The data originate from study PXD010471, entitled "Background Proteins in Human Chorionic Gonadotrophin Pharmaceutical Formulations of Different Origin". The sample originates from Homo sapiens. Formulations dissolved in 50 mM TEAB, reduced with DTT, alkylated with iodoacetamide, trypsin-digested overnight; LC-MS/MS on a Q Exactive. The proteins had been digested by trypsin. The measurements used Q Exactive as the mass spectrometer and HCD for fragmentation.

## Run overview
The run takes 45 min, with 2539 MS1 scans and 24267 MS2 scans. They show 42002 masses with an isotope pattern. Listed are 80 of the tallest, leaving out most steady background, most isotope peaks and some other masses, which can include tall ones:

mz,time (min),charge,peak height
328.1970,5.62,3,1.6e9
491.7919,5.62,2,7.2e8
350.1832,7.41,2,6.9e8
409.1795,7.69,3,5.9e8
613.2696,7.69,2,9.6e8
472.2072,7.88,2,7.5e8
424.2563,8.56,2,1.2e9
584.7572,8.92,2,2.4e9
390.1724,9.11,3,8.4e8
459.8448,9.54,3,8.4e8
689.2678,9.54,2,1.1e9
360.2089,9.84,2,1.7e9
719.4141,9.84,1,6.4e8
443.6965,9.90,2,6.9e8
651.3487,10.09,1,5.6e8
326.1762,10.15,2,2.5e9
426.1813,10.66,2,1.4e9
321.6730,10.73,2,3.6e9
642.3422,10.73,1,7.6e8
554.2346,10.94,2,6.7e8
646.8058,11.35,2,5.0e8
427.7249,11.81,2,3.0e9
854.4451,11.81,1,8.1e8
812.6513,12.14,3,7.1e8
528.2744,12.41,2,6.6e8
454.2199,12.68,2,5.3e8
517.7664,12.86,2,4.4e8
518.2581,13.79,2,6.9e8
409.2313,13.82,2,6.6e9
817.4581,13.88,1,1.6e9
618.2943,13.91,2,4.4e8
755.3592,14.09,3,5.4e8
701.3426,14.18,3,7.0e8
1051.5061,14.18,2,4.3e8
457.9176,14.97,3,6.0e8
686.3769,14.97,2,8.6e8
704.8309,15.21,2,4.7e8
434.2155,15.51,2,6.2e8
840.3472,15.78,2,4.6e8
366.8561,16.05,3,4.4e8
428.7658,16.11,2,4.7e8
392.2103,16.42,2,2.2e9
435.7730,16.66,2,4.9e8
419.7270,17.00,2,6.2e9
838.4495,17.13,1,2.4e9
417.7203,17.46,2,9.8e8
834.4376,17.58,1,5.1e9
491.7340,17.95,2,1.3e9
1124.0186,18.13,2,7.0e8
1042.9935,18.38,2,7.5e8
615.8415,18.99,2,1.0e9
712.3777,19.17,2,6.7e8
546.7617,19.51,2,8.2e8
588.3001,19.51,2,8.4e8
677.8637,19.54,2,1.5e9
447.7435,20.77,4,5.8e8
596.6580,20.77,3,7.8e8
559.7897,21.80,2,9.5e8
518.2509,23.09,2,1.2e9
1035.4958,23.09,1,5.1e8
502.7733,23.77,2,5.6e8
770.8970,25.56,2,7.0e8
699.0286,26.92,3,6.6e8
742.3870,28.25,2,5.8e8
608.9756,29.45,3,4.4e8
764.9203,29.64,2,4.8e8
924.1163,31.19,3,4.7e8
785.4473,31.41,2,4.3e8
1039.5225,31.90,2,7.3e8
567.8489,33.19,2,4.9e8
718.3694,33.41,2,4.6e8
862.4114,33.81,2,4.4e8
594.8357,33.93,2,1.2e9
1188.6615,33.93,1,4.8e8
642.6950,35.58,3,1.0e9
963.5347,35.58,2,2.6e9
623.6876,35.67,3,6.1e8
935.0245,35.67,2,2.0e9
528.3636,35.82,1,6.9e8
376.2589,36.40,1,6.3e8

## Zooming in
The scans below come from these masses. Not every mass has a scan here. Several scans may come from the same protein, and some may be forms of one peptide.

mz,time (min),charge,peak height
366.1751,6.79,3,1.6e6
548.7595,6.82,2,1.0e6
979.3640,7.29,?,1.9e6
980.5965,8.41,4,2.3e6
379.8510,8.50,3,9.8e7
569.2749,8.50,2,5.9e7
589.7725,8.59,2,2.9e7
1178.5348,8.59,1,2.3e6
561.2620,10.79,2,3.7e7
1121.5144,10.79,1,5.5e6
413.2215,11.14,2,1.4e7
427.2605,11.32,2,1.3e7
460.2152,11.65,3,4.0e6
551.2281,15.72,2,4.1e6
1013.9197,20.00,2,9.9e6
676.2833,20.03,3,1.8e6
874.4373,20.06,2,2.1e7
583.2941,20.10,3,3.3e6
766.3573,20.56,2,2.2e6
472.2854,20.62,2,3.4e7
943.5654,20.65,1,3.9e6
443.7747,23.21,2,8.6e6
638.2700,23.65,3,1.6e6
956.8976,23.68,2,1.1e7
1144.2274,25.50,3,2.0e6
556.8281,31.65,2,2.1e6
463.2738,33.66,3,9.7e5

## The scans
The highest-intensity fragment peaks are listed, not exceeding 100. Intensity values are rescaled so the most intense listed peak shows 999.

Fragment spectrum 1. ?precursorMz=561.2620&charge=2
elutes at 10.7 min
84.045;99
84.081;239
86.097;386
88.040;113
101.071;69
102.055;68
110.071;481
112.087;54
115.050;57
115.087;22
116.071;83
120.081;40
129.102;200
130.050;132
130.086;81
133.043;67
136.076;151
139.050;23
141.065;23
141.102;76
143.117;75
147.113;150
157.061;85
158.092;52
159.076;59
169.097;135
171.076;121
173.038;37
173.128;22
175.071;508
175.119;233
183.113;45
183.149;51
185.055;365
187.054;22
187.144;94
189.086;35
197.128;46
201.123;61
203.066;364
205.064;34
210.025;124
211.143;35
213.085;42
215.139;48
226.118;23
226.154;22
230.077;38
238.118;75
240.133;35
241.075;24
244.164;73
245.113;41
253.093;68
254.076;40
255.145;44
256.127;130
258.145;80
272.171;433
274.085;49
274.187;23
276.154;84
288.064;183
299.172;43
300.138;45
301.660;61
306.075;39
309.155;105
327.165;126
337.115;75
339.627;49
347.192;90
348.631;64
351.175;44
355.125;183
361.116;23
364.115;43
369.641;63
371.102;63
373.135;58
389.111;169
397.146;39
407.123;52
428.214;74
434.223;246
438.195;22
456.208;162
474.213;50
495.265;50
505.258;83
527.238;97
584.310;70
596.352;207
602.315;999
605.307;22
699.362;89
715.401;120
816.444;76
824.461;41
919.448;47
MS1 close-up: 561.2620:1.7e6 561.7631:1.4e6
Best hit: DSCTLPASAEK
Chance of being right: 0.99
Other candidates: none
From: Complement component C7 (C7, P10643)
What each peak is:
- imm E-H2O, 84.05
- imm K-NH3, 84.08
- imm L/I, 86.10
- a1, 88.04
- imm E, 102.06
- y1-H2O, 129.10
- y1-NH3, 130.09
- int(AS-H2O), 141.07
- int(PA-CO), 141.10
- y1, 147.11
- int(AS), 159.08
- int(PA), 169.10
- a2, 175.07
- int(LP-CO), 183.15
- b2-H2O, 185.06
- int(CT-H2O), 187.05
- int(TL-CO), 187.14
- int(TL-H2O), 197.13
- b2, 203.07
- int(CT), 205.06
- int(LP), 211.14
- int(TL), 215.14
- int(PAS-H2O), 238.12
- int(PAS), 256.13
- y2-H2O, 258.15
- y2, 276.15
- b3-H2O, 288.06
- y6 2+, 301.66
- b3, 306.08
- int(PASA), 327.17
- y3, 347.19
- b4-H2O, 389.11
- b4, 407.12
- y4, 434.22
- int(PASAE), 456.21
- y5, 505.26
- y6, 602.32
- y7, 715.40
- y8, 816.44
- y9, 919.45

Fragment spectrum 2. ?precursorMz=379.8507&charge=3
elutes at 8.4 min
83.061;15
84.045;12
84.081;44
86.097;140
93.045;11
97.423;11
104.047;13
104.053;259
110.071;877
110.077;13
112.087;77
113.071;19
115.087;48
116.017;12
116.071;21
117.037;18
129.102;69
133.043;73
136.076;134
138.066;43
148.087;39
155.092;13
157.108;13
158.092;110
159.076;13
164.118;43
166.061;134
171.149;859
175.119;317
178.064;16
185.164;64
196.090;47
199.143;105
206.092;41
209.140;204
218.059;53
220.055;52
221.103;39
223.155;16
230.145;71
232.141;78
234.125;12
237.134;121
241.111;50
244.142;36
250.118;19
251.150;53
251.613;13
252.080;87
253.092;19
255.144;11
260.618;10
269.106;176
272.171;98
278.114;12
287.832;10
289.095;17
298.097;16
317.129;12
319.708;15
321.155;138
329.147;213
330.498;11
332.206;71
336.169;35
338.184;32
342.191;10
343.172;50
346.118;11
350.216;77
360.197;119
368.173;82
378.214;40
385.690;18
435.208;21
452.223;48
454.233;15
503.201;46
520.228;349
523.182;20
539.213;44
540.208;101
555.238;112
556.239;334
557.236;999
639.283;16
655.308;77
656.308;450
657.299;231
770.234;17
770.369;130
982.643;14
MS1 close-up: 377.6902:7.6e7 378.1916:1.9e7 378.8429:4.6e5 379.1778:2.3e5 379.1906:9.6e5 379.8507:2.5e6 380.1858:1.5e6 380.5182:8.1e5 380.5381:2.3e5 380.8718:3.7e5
Best hit: MHVLHC[Carbamidomethyl]QGR
Chance of being right: 0.99
Other candidates: none
From: Complement component C7 (C7, P10643)
What each peak is:
- imm Q-NH3, 84.05
- imm L/I, 86.10
- imm M, 104.05
- imm H, 110.07
- imm R-NH3, 112.09
- imm C(cam), 133.04
- y1-H2O, 157.11
- y1-NH3, 158.09
- y1, 175.12
- y2, 232.14
- a2, 241.11
- y4 2+, 260.62
- b2, 269.11
- y5 2+, 329.15
- y8 3+, 336.17
- y3-NH3, 343.17
- int(C[Carbamidomethyl]QG), 346.12
- int(HVL), 350.22
- y3, 360.20
- b3, 368.17
- y6 2+, 385.69
- y4-NH3, 503.20
- y4, 520.23
- y6, 770.37

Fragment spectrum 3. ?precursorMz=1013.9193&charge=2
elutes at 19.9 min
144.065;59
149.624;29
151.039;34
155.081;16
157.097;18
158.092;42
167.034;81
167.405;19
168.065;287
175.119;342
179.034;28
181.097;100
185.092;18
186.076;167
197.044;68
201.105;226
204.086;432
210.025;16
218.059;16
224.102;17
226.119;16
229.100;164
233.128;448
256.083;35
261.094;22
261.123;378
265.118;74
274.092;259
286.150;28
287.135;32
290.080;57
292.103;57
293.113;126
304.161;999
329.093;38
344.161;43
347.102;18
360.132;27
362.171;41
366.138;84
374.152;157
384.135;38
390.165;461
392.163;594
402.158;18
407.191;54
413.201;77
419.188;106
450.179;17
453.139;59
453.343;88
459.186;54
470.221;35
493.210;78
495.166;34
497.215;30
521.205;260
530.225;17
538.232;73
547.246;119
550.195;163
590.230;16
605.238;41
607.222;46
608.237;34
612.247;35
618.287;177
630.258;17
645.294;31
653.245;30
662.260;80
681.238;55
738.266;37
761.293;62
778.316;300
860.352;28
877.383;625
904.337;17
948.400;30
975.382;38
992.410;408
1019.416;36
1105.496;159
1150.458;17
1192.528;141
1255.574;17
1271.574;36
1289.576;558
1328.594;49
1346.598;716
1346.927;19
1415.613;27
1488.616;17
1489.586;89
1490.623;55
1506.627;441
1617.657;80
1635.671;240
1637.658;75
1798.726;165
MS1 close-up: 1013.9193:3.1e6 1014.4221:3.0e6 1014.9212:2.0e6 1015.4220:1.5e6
Best hit: MPYEC[Carbamidomethyl]GPSLDVC[Carbamidomethyl]AQDER
Chance of being right: 0.99
Other candidates: none
From: Complement component C7 (C7, P10643)
What each peak is:
- int(GP), 155.08
- int(PS-CO), 157.10
- y1-NH3, 158.09
- y1, 175.12
- int(PS), 185.09
- a2, 201.11
- int(C[Carbamidomethyl]G), 218.06
- b2, 229.10
- int(PY-CO), 233.13
- int(PY), 261.12
- int(YE-CO), 265.12
- y2-H2O, 286.15
- y2-NH3, 287.14
- int(EC[Carbamidomethyl]), 290.08
- int(YE), 293.11
- y2, 304.16
- int(EC[Carbamidomethyl]G-H2O), 329.09
- int(EC[Carbamidomethyl]G), 347.10
- int(C[Carbamidomethyl]AQ), 360.13
- b3-H2O, 374.15
- int(PYE), 390.17
- b3, 392.16
- y3-NH3, 402.16
- int(PSLD), 413.20
- y3, 419.19
- a4, 493.21
- b4, 521.21
- y4-NH3, 530.23
- y4, 547.25
- int(PYEC[Carbamidomethyl]), 550.20
- int(PYEC[Carbamidomethyl]G), 607.22
- y5, 618.29
- y11 2+, 645.29
- a5, 653.25
- b5, 681.24
- b6, 738.27
- y6-NH3, 761.29
- y6, 778.32
- y7-NH3, 860.35
- y7, 877.38
- b8-H2O, 904.34
- y16 2+, 948.40
- y8-NH3, 975.38
- y8, 992.41
- y9, 1105.50
- b10, 1150.46
- y10, 1192.53
- y11-H2O, 1271.57
- y11, 1289.58
- y12-H2O, 1328.59
- y12, 1346.60
- y13-H2O, 1488.62
- y13, 1506.63
- y14-H2O, 1617.66
- y14, 1635.67
- y15, 1798.73

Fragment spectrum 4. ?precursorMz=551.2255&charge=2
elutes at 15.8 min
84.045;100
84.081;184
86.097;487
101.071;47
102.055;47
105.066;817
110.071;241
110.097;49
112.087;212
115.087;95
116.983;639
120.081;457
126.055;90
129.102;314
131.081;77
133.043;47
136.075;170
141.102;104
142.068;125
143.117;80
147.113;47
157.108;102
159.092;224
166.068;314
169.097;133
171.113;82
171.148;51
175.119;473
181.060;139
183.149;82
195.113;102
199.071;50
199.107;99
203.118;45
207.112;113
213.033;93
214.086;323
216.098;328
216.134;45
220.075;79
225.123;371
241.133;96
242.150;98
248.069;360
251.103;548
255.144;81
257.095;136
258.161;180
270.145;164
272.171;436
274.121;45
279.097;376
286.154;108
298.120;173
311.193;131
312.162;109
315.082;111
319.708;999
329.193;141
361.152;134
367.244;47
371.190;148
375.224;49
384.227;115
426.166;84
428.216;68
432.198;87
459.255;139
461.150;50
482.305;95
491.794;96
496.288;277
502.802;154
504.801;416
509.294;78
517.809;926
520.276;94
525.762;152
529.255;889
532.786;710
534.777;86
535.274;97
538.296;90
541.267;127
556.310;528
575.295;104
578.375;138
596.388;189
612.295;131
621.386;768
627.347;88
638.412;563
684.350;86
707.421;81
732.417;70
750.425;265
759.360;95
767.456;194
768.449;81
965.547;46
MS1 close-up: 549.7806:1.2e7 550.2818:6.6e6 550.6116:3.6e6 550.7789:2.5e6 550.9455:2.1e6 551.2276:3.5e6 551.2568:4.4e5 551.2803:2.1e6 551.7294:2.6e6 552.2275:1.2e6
Best hit: DYFM[Oxidation]PCPGR
Chance of being right: 0.80
Other candidates: anything else, 0.20
From: Hemopexin (HPX, P02790), if the peptide is right
What each peak is:
- imm R-NH3, 112.09
- imm F, 120.08
- imm Y, 136.08
- y1-H2O, 157.11
- y1, 175.12
- a2, 251.10
- b2, 279.10
- y3, 329.19
- b3, 426.17
- y4, 432.20
- y5, 529.26
- y6-CH4SO, 612.30
- y7-CH4SO, 759.36

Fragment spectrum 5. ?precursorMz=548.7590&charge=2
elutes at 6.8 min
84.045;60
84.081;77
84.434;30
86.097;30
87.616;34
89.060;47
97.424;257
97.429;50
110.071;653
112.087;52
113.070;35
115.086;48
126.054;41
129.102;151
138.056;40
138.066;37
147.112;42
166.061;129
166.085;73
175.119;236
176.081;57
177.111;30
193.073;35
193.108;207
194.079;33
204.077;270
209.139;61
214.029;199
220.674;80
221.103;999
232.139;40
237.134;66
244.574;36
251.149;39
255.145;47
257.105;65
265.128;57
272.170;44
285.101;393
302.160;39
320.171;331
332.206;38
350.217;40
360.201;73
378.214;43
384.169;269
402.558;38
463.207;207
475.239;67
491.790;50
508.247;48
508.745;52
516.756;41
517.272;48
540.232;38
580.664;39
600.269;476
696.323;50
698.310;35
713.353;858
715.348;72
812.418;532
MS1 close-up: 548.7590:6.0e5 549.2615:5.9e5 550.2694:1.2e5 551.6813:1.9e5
Against scan 2, the neutral mass is about 41.03 Da lighter. The peaks in common include scan 2's y1, y2 and y3.
Best hit: M[Oxidation]HVLHCQGR
Chance of being right: 0.99
Other candidates: none
From: Complement component C7 (C7, P10643)
What each peak is:
- imm Q-NH3, 84.05
- imm L/I, 86.10
- imm H, 110.07
- imm R-NH3, 112.09
- y1, 175.12
- int(HV-CO), 209.14
- b2-CH4SO, 221.10
- y2, 232.14
- int(HV), 237.13
- int(LH), 251.15
- a2, 257.11
- b2, 285.10
- b3-CH4SO, 320.17
- int(HVL), 350.22
- y3, 360.20
- b3, 384.17
- y4, 463.21
- y8 2+, 475.24
- y5, 600.27
- y6-NH3, 696.32
- y6, 713.35
- y7, 812.42

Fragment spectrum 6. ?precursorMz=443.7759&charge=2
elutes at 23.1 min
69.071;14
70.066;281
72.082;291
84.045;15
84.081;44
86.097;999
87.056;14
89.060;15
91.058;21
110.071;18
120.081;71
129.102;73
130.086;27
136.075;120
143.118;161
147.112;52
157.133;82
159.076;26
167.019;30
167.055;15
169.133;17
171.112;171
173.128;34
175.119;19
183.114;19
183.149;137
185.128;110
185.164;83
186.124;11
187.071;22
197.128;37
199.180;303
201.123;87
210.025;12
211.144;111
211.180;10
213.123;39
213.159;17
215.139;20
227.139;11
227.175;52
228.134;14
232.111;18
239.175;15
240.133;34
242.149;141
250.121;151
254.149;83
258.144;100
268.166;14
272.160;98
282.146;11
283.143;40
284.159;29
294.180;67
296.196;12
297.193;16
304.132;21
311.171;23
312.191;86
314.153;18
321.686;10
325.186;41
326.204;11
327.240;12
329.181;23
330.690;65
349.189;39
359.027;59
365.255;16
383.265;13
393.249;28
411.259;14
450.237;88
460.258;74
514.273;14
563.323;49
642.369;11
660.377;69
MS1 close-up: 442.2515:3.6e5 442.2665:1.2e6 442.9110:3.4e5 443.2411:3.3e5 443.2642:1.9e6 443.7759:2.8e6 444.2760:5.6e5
Best hit: ILPLTVCK
Chance of being right: 0.90
Other candidates: none
From: Complement component C7 (C7, P10643)
What each peak is:
- imm P, 70.07
- imm V, 72.08
- imm K-NH3, 84.08
- imm L/I, 86.10
- y1-H2O, 129.10
- y1-NH3, 130.09
- y1, 147.11
- int(TV-CO), 173.13
- int(TV-H2O), 183.11
- int(LP-CO), 183.15
- int(LT-H2O), 197.13
- a2, 199.18
- int(TV), 201.12
- int(LP), 211.14
- int(LT), 215.14
- b2, 227.18
- y2-H2O, 232.11
- y2, 250.12
- int(PLT-H2O), 294.18
- int(TVC), 304.13
- int(PLT), 312.19
- y6-H2O 2+, 321.69
- y6 2+, 330.69
- y3, 349.19
- int(PLTV), 411.26
- y4, 450.24
- y5, 563.32
- y6-H2O, 642.37
- y6, 660.38

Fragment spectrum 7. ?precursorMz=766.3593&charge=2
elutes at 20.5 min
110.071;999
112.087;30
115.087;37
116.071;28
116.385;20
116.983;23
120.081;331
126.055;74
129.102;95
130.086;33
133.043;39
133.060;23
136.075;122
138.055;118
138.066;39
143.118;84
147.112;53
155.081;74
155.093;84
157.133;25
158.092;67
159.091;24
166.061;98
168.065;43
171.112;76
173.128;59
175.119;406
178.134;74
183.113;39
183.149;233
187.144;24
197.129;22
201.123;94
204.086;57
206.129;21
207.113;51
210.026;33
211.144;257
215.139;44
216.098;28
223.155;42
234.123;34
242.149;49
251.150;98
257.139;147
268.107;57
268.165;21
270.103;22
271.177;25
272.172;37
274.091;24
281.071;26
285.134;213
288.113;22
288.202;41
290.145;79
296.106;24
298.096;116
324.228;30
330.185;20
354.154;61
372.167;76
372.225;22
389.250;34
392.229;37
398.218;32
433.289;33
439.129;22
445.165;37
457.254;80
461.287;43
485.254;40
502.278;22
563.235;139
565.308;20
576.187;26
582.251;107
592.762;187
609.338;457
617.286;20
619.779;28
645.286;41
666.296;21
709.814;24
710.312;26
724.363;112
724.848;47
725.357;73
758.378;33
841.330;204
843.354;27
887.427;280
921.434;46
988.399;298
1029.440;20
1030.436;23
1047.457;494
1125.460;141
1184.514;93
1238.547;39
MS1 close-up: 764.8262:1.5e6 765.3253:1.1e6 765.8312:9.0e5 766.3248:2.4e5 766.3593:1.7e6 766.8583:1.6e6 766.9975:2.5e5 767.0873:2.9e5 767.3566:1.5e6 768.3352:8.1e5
Best hit: ISFHC[Carbamidomethyl]YDGYTLR
Chance of being right: 0.99
Other candidates: none
From: Complement factor B (CFB, P00751)
What each peak is:
- imm H, 110.07
- imm R-NH3, 112.09
- imm F, 120.08
- imm C(cam), 133.04
- imm Y, 136.08
- y1-NH3, 158.09
- a2, 173.13
- y1, 175.12
- b2-H2O, 183.11
- int(TL-CO), 187.14
- int(TL-H2O), 197.13
- b2, 201.12
- int(TL), 215.14
- int(FH-CO), 257.14
- int(HC[Carbamidomethyl]-CO), 270.10
- y2-NH3, 271.18
- int(FH), 285.13
- y2, 288.20
- int(HC[Carbamidomethyl]), 298.10
- b3-H2O, 330.19
- int(SFH-H2O), 354.15
- int(SFH), 372.17
- y3-NH3, 372.23
- y3, 389.25
- int(C[Carbamidomethyl]YD), 439.13
- int(FHC[Carbamidomethyl]), 445.17
- a4, 457.25
- b4, 485.25
- b9-H2O 2+, 563.24
- int(HC[Carbamidomethyl]YD), 576.19
- y9 2+, 592.76
- y5, 609.34
- a5, 617.29
- b5, 645.29
- y10 2+, 666.30
- y11 2+, 709.81
- y11 2+ isotope, 710.31
- y6, 724.36
- y7, 887.43
- y8-H2O, 1029.44
- y8-NH3, 1030.44
- y8, 1047.46
- b9-H2O, 1125.46
- y9, 1184.51

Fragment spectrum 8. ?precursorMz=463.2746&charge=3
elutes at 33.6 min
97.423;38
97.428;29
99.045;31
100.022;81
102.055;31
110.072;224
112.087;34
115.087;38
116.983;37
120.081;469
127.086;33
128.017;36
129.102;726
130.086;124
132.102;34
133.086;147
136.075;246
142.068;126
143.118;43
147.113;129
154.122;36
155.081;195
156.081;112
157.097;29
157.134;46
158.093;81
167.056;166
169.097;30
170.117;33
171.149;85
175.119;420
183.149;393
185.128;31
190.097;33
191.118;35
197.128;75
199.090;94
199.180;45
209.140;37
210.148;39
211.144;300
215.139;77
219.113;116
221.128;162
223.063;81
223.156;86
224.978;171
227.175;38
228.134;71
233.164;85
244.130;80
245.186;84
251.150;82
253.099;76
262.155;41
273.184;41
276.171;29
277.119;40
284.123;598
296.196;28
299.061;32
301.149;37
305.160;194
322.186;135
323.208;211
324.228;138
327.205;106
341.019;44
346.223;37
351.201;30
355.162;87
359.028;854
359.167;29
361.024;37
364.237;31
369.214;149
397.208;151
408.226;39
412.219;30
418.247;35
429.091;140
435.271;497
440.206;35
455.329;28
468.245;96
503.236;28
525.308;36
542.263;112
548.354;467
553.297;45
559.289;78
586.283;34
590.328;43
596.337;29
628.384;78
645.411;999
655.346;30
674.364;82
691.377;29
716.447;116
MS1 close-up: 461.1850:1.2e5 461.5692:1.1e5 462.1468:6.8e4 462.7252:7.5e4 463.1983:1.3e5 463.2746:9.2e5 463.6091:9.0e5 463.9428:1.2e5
Best hit: FKPGEIAPLLFR
Chance of being right: 0.99
Other candidates: none
From: Osteoclast-associated immunoglobulin-like receptor (OSCAR, Q8IYS5)
What each peak is:
- imm E, 102.06
- imm R-NH3, 112.09
- imm F, 120.08
- y1-NH3, 158.09
- y1, 175.12
- b2, 276.17
- int(PGE), 284.12
- y2-NH3, 305.16
- y2, 322.19
- y5 2+, 323.21
- int(PLL), 324.23
- int(PGEI), 397.21
- b8-NH3 2+, 412.22
- y3-NH3, 418.25
- y3, 435.27
- int(PGEIA), 468.25
- b10-NH3 2+, 525.31
- b5-NH3, 542.26
- y4, 548.35
- b5, 559.29
- y5-NH3, 628.38
- y5, 645.41
- b6-NH3, 655.35
- y6, 716.45

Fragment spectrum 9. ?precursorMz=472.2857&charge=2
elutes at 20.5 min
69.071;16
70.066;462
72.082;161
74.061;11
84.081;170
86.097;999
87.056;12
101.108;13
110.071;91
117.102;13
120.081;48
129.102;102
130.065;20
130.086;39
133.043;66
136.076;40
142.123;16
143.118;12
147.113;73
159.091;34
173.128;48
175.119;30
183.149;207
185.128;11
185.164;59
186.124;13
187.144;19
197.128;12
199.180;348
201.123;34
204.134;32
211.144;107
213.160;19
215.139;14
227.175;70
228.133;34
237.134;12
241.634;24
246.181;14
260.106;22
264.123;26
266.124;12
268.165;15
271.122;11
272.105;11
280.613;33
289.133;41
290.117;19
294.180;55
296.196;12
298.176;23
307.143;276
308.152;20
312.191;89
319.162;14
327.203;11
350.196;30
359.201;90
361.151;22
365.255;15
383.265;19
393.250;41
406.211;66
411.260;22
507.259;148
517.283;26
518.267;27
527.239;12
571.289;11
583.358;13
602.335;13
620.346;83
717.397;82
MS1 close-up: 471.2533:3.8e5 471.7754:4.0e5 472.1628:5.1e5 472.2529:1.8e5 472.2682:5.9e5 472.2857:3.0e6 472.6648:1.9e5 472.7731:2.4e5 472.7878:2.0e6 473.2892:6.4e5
Compared with scan 6, the neutral mass is about 57.02 Da heavier. Shared peaks include scan 6's b2 and y1. Moved by the same mass: that scan's y2 to 307.14, y3 to 406.21, y4 to 507.26, y5 to 620.35, y6 to 717.40.
Best hit: ILPLTVC[Carbamidomethyl]K
Chance of being right: 0.99
Other candidates: none
From: Complement component C7 (C7, P10643)
What each peak is:
- imm P, 70.07
- imm V, 72.08
- imm T, 74.06
- imm K-NH3, 84.08
- imm L/I, 86.10
- imm K, 101.11
- y1-H2O, 129.10
- y1-NH3, 130.09
- imm C(cam), 133.04
- y1, 147.11
- int(TV-CO), 173.13
- int(LP-CO), 183.15
- int(LT-CO), 187.14
- int(LT-H2O), 197.13
- a2, 199.18
- int(TV), 201.12
- int(LP), 211.14
- int(LT), 215.14
- b2, 227.18
- int(VC[Carbamidomethyl]), 260.11
- y2-H2O, 289.13
- y2-NH3, 290.12
- int(PLT-H2O), 294.18
- y2, 307.14
- int(PLT), 312.19
- y6-H2O 2+, 350.20
- y6 2+, 359.20
- int(TVC[Carbamidomethyl]), 361.15
- y3, 406.21
- int(PLTV), 411.26
- y4, 507.26
- int(PLTVC[Carbamidomethyl]), 571.29
- y5-H2O, 602.34
- y5, 620.35
- y6, 717.40

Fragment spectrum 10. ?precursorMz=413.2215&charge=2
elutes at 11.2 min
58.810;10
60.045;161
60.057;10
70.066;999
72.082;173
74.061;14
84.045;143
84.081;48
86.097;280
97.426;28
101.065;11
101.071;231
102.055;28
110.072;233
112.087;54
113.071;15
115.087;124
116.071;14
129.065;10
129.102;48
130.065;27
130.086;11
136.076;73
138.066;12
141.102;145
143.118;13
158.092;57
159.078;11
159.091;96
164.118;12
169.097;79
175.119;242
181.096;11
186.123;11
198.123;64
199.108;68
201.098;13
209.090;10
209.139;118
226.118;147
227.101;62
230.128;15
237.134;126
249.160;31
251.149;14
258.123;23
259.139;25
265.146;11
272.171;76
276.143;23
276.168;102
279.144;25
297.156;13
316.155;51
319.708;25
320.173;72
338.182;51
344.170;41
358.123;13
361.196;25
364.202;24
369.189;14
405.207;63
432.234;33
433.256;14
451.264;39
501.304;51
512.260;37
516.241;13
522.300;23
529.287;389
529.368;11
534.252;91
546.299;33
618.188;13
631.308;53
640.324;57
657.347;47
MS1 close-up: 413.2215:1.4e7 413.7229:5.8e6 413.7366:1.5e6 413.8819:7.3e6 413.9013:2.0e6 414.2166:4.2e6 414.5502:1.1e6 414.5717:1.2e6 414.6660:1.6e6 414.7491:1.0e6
Best hit: APQPAWR
Chance of being right: 0.95
Other candidates: none
From: Osteoclast-associated immunoglobulin-like receptor (OSCAR, Q8IYS5)
What each peak is:
- imm P, 70.07
- imm Q-NH3, 84.05
- imm Q, 101.07
- imm R-NH3, 112.09
- a2, 141.10
- y1-NH3, 158.09
- imm W, 159.09
- b2, 169.10
- y1, 175.12
- int(PQ-CO), 198.12
- int(PQ), 226.12
- int(AW-CO), 230.13
- int(AW), 258.12
- y4 2+, 265.15
- b3-H2O, 279.14
- b3, 297.16
- y2-NH3, 344.17
- y2, 361.20
- y6-NH3 2+, 369.19
- y3, 432.23
- y4-NH3, 512.26
- y4, 529.29
- y5-NH3, 640.32
- y5, 657.35

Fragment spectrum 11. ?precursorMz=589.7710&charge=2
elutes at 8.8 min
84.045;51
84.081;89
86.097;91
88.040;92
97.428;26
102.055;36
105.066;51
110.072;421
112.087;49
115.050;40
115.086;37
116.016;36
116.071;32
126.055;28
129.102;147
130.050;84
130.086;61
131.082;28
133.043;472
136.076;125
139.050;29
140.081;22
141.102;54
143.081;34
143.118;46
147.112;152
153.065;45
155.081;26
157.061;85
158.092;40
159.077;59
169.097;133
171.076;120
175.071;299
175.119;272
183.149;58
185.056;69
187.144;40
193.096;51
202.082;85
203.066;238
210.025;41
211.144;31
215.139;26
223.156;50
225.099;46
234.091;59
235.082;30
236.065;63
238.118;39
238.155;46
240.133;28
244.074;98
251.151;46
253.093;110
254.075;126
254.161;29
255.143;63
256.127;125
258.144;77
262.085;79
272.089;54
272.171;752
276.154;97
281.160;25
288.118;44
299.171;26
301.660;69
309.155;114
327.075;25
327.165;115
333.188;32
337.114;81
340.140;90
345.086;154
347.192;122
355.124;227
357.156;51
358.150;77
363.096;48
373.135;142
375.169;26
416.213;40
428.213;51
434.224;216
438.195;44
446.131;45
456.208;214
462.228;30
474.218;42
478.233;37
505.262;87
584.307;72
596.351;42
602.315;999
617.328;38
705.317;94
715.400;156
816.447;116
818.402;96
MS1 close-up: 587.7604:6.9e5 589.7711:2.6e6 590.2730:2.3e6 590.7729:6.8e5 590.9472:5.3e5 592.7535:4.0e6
Compared with scan 1, the neutral mass is about 57.02 Da heavier. Recurring here: that scan's y2, y3, y4, y5, y6, y6 2+, y7 and y8. Moved by the same mass: scan 1's b3 to 363.10.
Best hit: DSC[Carbamidomethyl]TLPASAEK
Chance of being right: 0.99
Other candidates: none
From: Complement component C7 (C7, P10643)
What each peak is:
- imm E-H2O, 84.05
- imm K-NH3, 84.08
- imm L/I, 86.10
- a1, 88.04
- imm E, 102.06
- y1-H2O, 129.10
- y1-NH3, 130.09
- imm C(cam), 133.04
- y1, 147.11
- a2, 175.07
- b2-H2O, 185.06
- b2, 203.07
- int(PAS-H2O), 238.12
- int(PAS), 256.13
- y2-H2O, 258.14
- y2, 276.15
- int(SAE), 288.12
- y6 2+, 301.66
- int(PASA), 327.17
- b3-H2O, 345.09
- y3, 347.19
- int(C[Carbamidomethyl]TL-H2O), 357.16
- b3, 363.10
- int(C[Carbamidomethyl]TL), 375.17
- y4-H2O, 416.21
- y4, 434.22
- b4-H2O, 446.13
- int(PASAE), 456.21
- y5, 505.26
- y6-H2O, 584.31
- y6, 602.32
- y7, 715.40
- y8, 816.45

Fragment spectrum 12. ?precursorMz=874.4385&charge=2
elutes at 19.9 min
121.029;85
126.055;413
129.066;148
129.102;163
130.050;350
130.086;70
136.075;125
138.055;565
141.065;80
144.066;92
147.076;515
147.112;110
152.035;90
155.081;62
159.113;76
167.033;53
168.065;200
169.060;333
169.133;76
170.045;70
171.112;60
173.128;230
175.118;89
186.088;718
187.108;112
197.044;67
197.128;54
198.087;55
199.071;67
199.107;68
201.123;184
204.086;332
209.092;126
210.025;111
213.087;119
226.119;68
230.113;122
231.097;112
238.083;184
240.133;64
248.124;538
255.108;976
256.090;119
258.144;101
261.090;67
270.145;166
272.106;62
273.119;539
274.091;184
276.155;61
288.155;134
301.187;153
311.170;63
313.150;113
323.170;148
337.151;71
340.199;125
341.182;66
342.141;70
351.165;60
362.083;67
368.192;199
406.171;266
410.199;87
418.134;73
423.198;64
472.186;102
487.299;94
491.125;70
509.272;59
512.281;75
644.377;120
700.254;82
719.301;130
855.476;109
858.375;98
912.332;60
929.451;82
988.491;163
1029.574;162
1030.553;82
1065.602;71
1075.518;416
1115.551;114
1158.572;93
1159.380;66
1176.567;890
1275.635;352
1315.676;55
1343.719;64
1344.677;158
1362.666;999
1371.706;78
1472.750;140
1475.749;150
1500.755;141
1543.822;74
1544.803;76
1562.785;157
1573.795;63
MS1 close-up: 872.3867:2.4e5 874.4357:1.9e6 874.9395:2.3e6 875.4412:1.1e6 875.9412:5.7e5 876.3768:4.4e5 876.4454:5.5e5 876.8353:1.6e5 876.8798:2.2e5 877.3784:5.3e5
Best hit: GQSISVTSIRPCAAETQ
Chance of being right: 0.99
Other candidates: none
From: Complement component C7 (C7, P10643)
What each peak is:
- y1-H2O, 129.07
- y1-NH3, 130.05
- y1, 147.08
- int(SV-CO), 159.11
- b2-NH3, 169.06
- int(SI-CO), 173.13
- b2, 186.09
- int(SV), 187.11
- int(SI), 201.12
- y2-H2O, 230.11
- y2-NH3, 231.10
- y2, 248.12
- b3-H2O, 255.11
- b3-NH3, 256.09
- int(SIS-H2O), 270.15
- int(PCA), 272.11
- b3, 273.12
- int(SIS), 288.16
- b4-H2O, 368.19
- int(PCAAE), 472.19
- y7, 719.30
- y8-NH3, 858.38
- y9, 988.49
- b10, 1029.57
- y10, 1075.52
- y11, 1176.57
- y12, 1275.64
- y13, 1362.67
- b14, 1371.71
- a15, 1472.75
- y14, 1475.75
- b15, 1500.76
- y15, 1562.79

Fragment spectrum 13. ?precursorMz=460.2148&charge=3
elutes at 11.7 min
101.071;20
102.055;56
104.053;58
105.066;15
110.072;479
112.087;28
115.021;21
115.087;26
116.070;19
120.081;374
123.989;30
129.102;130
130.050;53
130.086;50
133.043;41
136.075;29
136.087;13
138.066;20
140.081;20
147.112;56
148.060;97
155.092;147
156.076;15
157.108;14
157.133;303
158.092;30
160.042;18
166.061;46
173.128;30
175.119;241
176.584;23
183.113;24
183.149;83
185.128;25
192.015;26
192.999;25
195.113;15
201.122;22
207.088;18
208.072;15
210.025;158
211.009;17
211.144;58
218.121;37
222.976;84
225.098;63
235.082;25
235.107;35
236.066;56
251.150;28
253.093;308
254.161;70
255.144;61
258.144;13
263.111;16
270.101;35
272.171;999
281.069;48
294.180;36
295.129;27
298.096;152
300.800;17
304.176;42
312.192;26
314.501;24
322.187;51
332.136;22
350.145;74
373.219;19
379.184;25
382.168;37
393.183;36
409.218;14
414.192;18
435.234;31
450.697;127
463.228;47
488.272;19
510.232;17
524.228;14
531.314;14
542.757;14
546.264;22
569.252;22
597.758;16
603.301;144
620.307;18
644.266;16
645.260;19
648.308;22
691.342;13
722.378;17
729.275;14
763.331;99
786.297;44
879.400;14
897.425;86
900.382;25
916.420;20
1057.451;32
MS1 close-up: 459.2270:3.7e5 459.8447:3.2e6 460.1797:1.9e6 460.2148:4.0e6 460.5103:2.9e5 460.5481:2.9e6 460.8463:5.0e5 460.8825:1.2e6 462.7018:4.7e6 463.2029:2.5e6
Best hit: AIHC[Carbamidomethyl]PRPHDFE
Chance of being right: 0.75
Other candidates: anything else, 0.25
From: Complement factor B (CFB, P00751), if the peptide is right
What each peak is:
- imm E, 102.06
- imm H, 110.07
- imm R-NH3, 112.09
- imm F, 120.08
- y1-H2O, 130.05
- imm C(cam), 133.04
- y1, 148.06
- a2, 157.13
- b2, 185.13
- y2, 295.13
- b3-H2O, 304.18
- b3, 322.19
- int(PHD), 350.15
- int(C[Carbamidomethyl]PR), 414.19
- int(PRPH), 488.27
- b9 2+, 542.76
- y9 2+, 597.76
- int(PRPHD), 603.30
- y5, 644.27
- y7, 897.43
- y8, 1057.45

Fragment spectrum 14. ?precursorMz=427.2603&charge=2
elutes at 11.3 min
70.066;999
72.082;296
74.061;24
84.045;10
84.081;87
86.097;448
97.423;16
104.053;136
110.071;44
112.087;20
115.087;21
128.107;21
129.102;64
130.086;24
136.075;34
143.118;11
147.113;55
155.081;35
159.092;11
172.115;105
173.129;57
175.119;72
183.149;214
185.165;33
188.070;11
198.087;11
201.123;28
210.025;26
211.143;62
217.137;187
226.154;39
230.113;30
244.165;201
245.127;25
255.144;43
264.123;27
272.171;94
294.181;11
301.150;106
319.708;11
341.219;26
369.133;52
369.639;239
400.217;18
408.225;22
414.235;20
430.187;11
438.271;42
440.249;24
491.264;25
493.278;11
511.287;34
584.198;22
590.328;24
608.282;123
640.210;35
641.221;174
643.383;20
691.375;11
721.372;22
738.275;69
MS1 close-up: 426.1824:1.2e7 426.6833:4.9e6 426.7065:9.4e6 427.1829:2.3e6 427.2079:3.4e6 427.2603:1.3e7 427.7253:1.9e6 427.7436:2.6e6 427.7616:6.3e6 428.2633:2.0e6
Best hit: PLTQAVPK
Chance of being right: 0.70
Other candidates: anything else, 0.30
From: Complement component C7 (C7, P10643), if the peptide is right
What each peak is:
- imm P, 70.07
- imm V, 72.08
- imm T, 74.06
- imm Q-NH3, 84.05
- imm K-NH3, 84.08
- imm L/I, 86.10
- y1-H2O, 129.10
- y1-NH3, 130.09
- y1, 147.11
- a2, 183.15
- b2, 211.14
- y2-H2O, 226.15
- int(TQ), 230.11
- y2, 244.17
- b3-H2O, 294.18
- int(TQA), 301.15
- int(TQAV), 400.22
- int(LTQA), 414.24
- b4, 440.25
- b5-H2O, 493.28
- b5, 511.29
- y6, 643.38

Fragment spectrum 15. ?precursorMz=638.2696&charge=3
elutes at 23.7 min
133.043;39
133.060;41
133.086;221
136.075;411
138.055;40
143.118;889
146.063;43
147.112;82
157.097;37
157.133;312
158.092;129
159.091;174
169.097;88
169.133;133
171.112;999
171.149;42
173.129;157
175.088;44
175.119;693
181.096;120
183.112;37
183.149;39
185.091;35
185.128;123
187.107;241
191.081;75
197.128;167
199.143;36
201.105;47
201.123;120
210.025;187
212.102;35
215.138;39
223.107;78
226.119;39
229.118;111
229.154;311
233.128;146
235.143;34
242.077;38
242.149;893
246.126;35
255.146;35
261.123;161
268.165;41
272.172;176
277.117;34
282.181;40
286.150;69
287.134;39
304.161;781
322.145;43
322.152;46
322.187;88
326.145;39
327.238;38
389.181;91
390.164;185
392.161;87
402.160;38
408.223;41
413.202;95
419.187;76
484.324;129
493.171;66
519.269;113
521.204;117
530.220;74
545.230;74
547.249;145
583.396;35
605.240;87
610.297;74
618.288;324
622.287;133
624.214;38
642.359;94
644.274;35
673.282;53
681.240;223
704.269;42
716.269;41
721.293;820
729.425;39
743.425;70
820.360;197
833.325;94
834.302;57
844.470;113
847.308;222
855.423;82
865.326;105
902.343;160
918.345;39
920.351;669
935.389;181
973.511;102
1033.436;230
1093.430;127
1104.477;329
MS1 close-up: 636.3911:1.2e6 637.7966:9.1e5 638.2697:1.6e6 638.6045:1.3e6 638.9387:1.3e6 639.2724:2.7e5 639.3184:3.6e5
Against scan 3, the neutral mass is about 114.04 Da lighter. The peaks in common include that scan's b3, b4, y1, y2, y3, y4 and y5. Shifted by that mass: that scan's b6 to 624.21 (b5 here).
Best hit: MPYECGPSLDVCAQDER
Chance of being right: 0.99
Other candidates: none
From: Complement component C7 (C7, P10643)
What each peak is:
- imm Y, 136.08
- y1-NH3, 158.09
- y1, 175.12
- a2, 201.11
- y2-H2O, 286.15
- y2-NH3, 287.13
- y2, 304.16
- int(PYE), 390.16
- b3, 392.16
- y3-NH3, 402.16
- int(PSLD), 413.20
- y3, 419.19
- int(PYEC), 493.17
- b4, 521.20
- y4-NH3, 530.22
- y4, 547.25
- y5, 618.29
- b5, 624.21
- b6, 681.24
- y6-NH3, 704.27
- y6, 721.29
- y7, 820.36
- b8-H2O, 847.31
- b8, 865.33
- y8, 935.39
- b10, 1093.43

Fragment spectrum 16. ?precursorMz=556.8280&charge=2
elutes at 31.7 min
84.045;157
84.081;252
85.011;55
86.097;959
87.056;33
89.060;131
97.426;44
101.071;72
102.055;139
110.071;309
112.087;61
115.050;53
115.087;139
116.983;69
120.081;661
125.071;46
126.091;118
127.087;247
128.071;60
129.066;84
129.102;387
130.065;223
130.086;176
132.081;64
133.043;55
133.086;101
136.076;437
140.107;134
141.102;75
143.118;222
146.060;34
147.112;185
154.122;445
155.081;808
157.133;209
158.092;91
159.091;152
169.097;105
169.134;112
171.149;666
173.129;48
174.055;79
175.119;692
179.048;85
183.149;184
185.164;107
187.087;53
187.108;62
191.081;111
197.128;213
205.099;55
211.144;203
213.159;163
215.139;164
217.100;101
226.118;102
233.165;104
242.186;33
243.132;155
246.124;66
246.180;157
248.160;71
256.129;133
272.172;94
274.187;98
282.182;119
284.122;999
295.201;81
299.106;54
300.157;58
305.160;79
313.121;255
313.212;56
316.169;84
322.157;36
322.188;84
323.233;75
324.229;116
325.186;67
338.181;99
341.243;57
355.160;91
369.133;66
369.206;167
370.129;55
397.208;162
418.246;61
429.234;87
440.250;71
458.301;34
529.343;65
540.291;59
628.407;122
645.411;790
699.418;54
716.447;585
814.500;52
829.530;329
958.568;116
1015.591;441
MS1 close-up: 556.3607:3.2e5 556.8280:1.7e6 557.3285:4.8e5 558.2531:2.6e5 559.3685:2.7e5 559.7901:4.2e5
Against scan 8, this peptide measures about 275.16 Da lighter. Shared peaks include scan 8's y1, y2, y5 and y6. Moved by the same mass: scan 8's b5 to 284.12 (b3 here).
Best hit: PGEIAPLLFR
Chance of being right: 0.99
Other candidates: none
From: Osteoclast-associated immunoglobulin-like receptor (OSCAR, Q8IYS5)
What each peak is:
- imm E-H2O, 84.05
- imm L/I, 86.10
- imm E, 102.06
- imm R-NH3, 112.09
- imm F, 120.08
- a2, 127.09
- int(AP-CO), 141.10
- b2, 155.08
- y1-NH3, 158.09
- int(AP), 169.10
- y1, 175.12
- int(PL-CO), 183.15
- int(PL), 211.14
- int(EI-CO), 215.14
- int(EI), 243.13
- a3, 256.13
- int(IAP), 282.18
- b3, 284.12
- int(GEI), 300.16
- y2-NH3, 305.16
- y2, 322.19
- int(PLL), 324.23
- b4, 397.21
- y3-NH3, 418.25
- y5, 645.41
- y6-NH3, 699.42
- y6, 716.45
- y7, 829.53
- y8, 958.57
- y9, 1015.59

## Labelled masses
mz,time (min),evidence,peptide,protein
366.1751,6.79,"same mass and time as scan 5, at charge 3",M[Oxidation]HVLHCQGR,C7
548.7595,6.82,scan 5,M[Oxidation]HVLHCQGR,C7
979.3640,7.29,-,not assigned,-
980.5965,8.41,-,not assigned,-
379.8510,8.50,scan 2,MHVLHC[Carbamidomethyl]QGR,C7
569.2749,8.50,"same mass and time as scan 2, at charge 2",MHVLHC[Carbamidomethyl]QGR,C7
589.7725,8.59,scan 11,DSC[Carbamidomethyl]TLPASAEK,C7
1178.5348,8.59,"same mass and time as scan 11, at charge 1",DSC[Carbamidomethyl]TLPASAEK,C7
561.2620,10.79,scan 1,DSCTLPASAEK,C7
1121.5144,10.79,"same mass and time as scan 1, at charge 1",DSCTLPASAEK,C7
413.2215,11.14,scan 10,APQPAWR,OSCAR
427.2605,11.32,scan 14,PLTQAVPK (uncertain),"C7, if the peptide is right"
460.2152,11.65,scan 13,AIHC[Carbamidomethyl]PRPHDFE (uncertain),"CFB, if the peptide is right"
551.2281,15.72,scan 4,DYFM[Oxidation]PCPGR (uncertain),"HPX, if the peptide is right"
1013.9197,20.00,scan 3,MPYEC[Carbamidomethyl]GPSLDVC[Carbamidomethyl]AQDER,C7
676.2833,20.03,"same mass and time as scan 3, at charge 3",MPYEC[Carbamidomethyl]GPSLDVC[Carbamidomethyl]AQDER,C7
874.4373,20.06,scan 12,GQSISVTSIRPCAAETQ,C7
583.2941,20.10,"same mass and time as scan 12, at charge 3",GQSISVTSIRPCAAETQ,C7
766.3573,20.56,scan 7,ISFHC[Carbamidomethyl]YDGYTLR,CFB
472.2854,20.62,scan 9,ILPLTVC[Carbamidomethyl]K,C7
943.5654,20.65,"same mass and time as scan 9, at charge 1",ILPLTVC[Carbamidomethyl]K,C7
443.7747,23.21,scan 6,ILPLTVCK,C7
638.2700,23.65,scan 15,MPYECGPSLDVCAQDER,C7
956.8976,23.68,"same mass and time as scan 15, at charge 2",MPYECGPSLDVCAQDER,C7
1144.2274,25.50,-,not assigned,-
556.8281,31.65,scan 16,PGEIAPLLFR,OSCAR
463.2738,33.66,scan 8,FKPGEIAPLLFR,OSCAR

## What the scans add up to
- Scans 1, 2, 3, 5, 6, 9, 11, 12 and 15: 5 peptides of Complement component C7 (C7, P10643). These scans cover residues 717-733, 737-753, 761-771 and 827-843 of its 843 residues. Scan 14 may belong here too.
- Scans 8, 10 and 16: 3 peptides of Osteoclast-associated immunoglobulin-like receptor (OSCAR, Q8IYS5). These scans cover residues 55-61 and 65-76 of its 282 residues.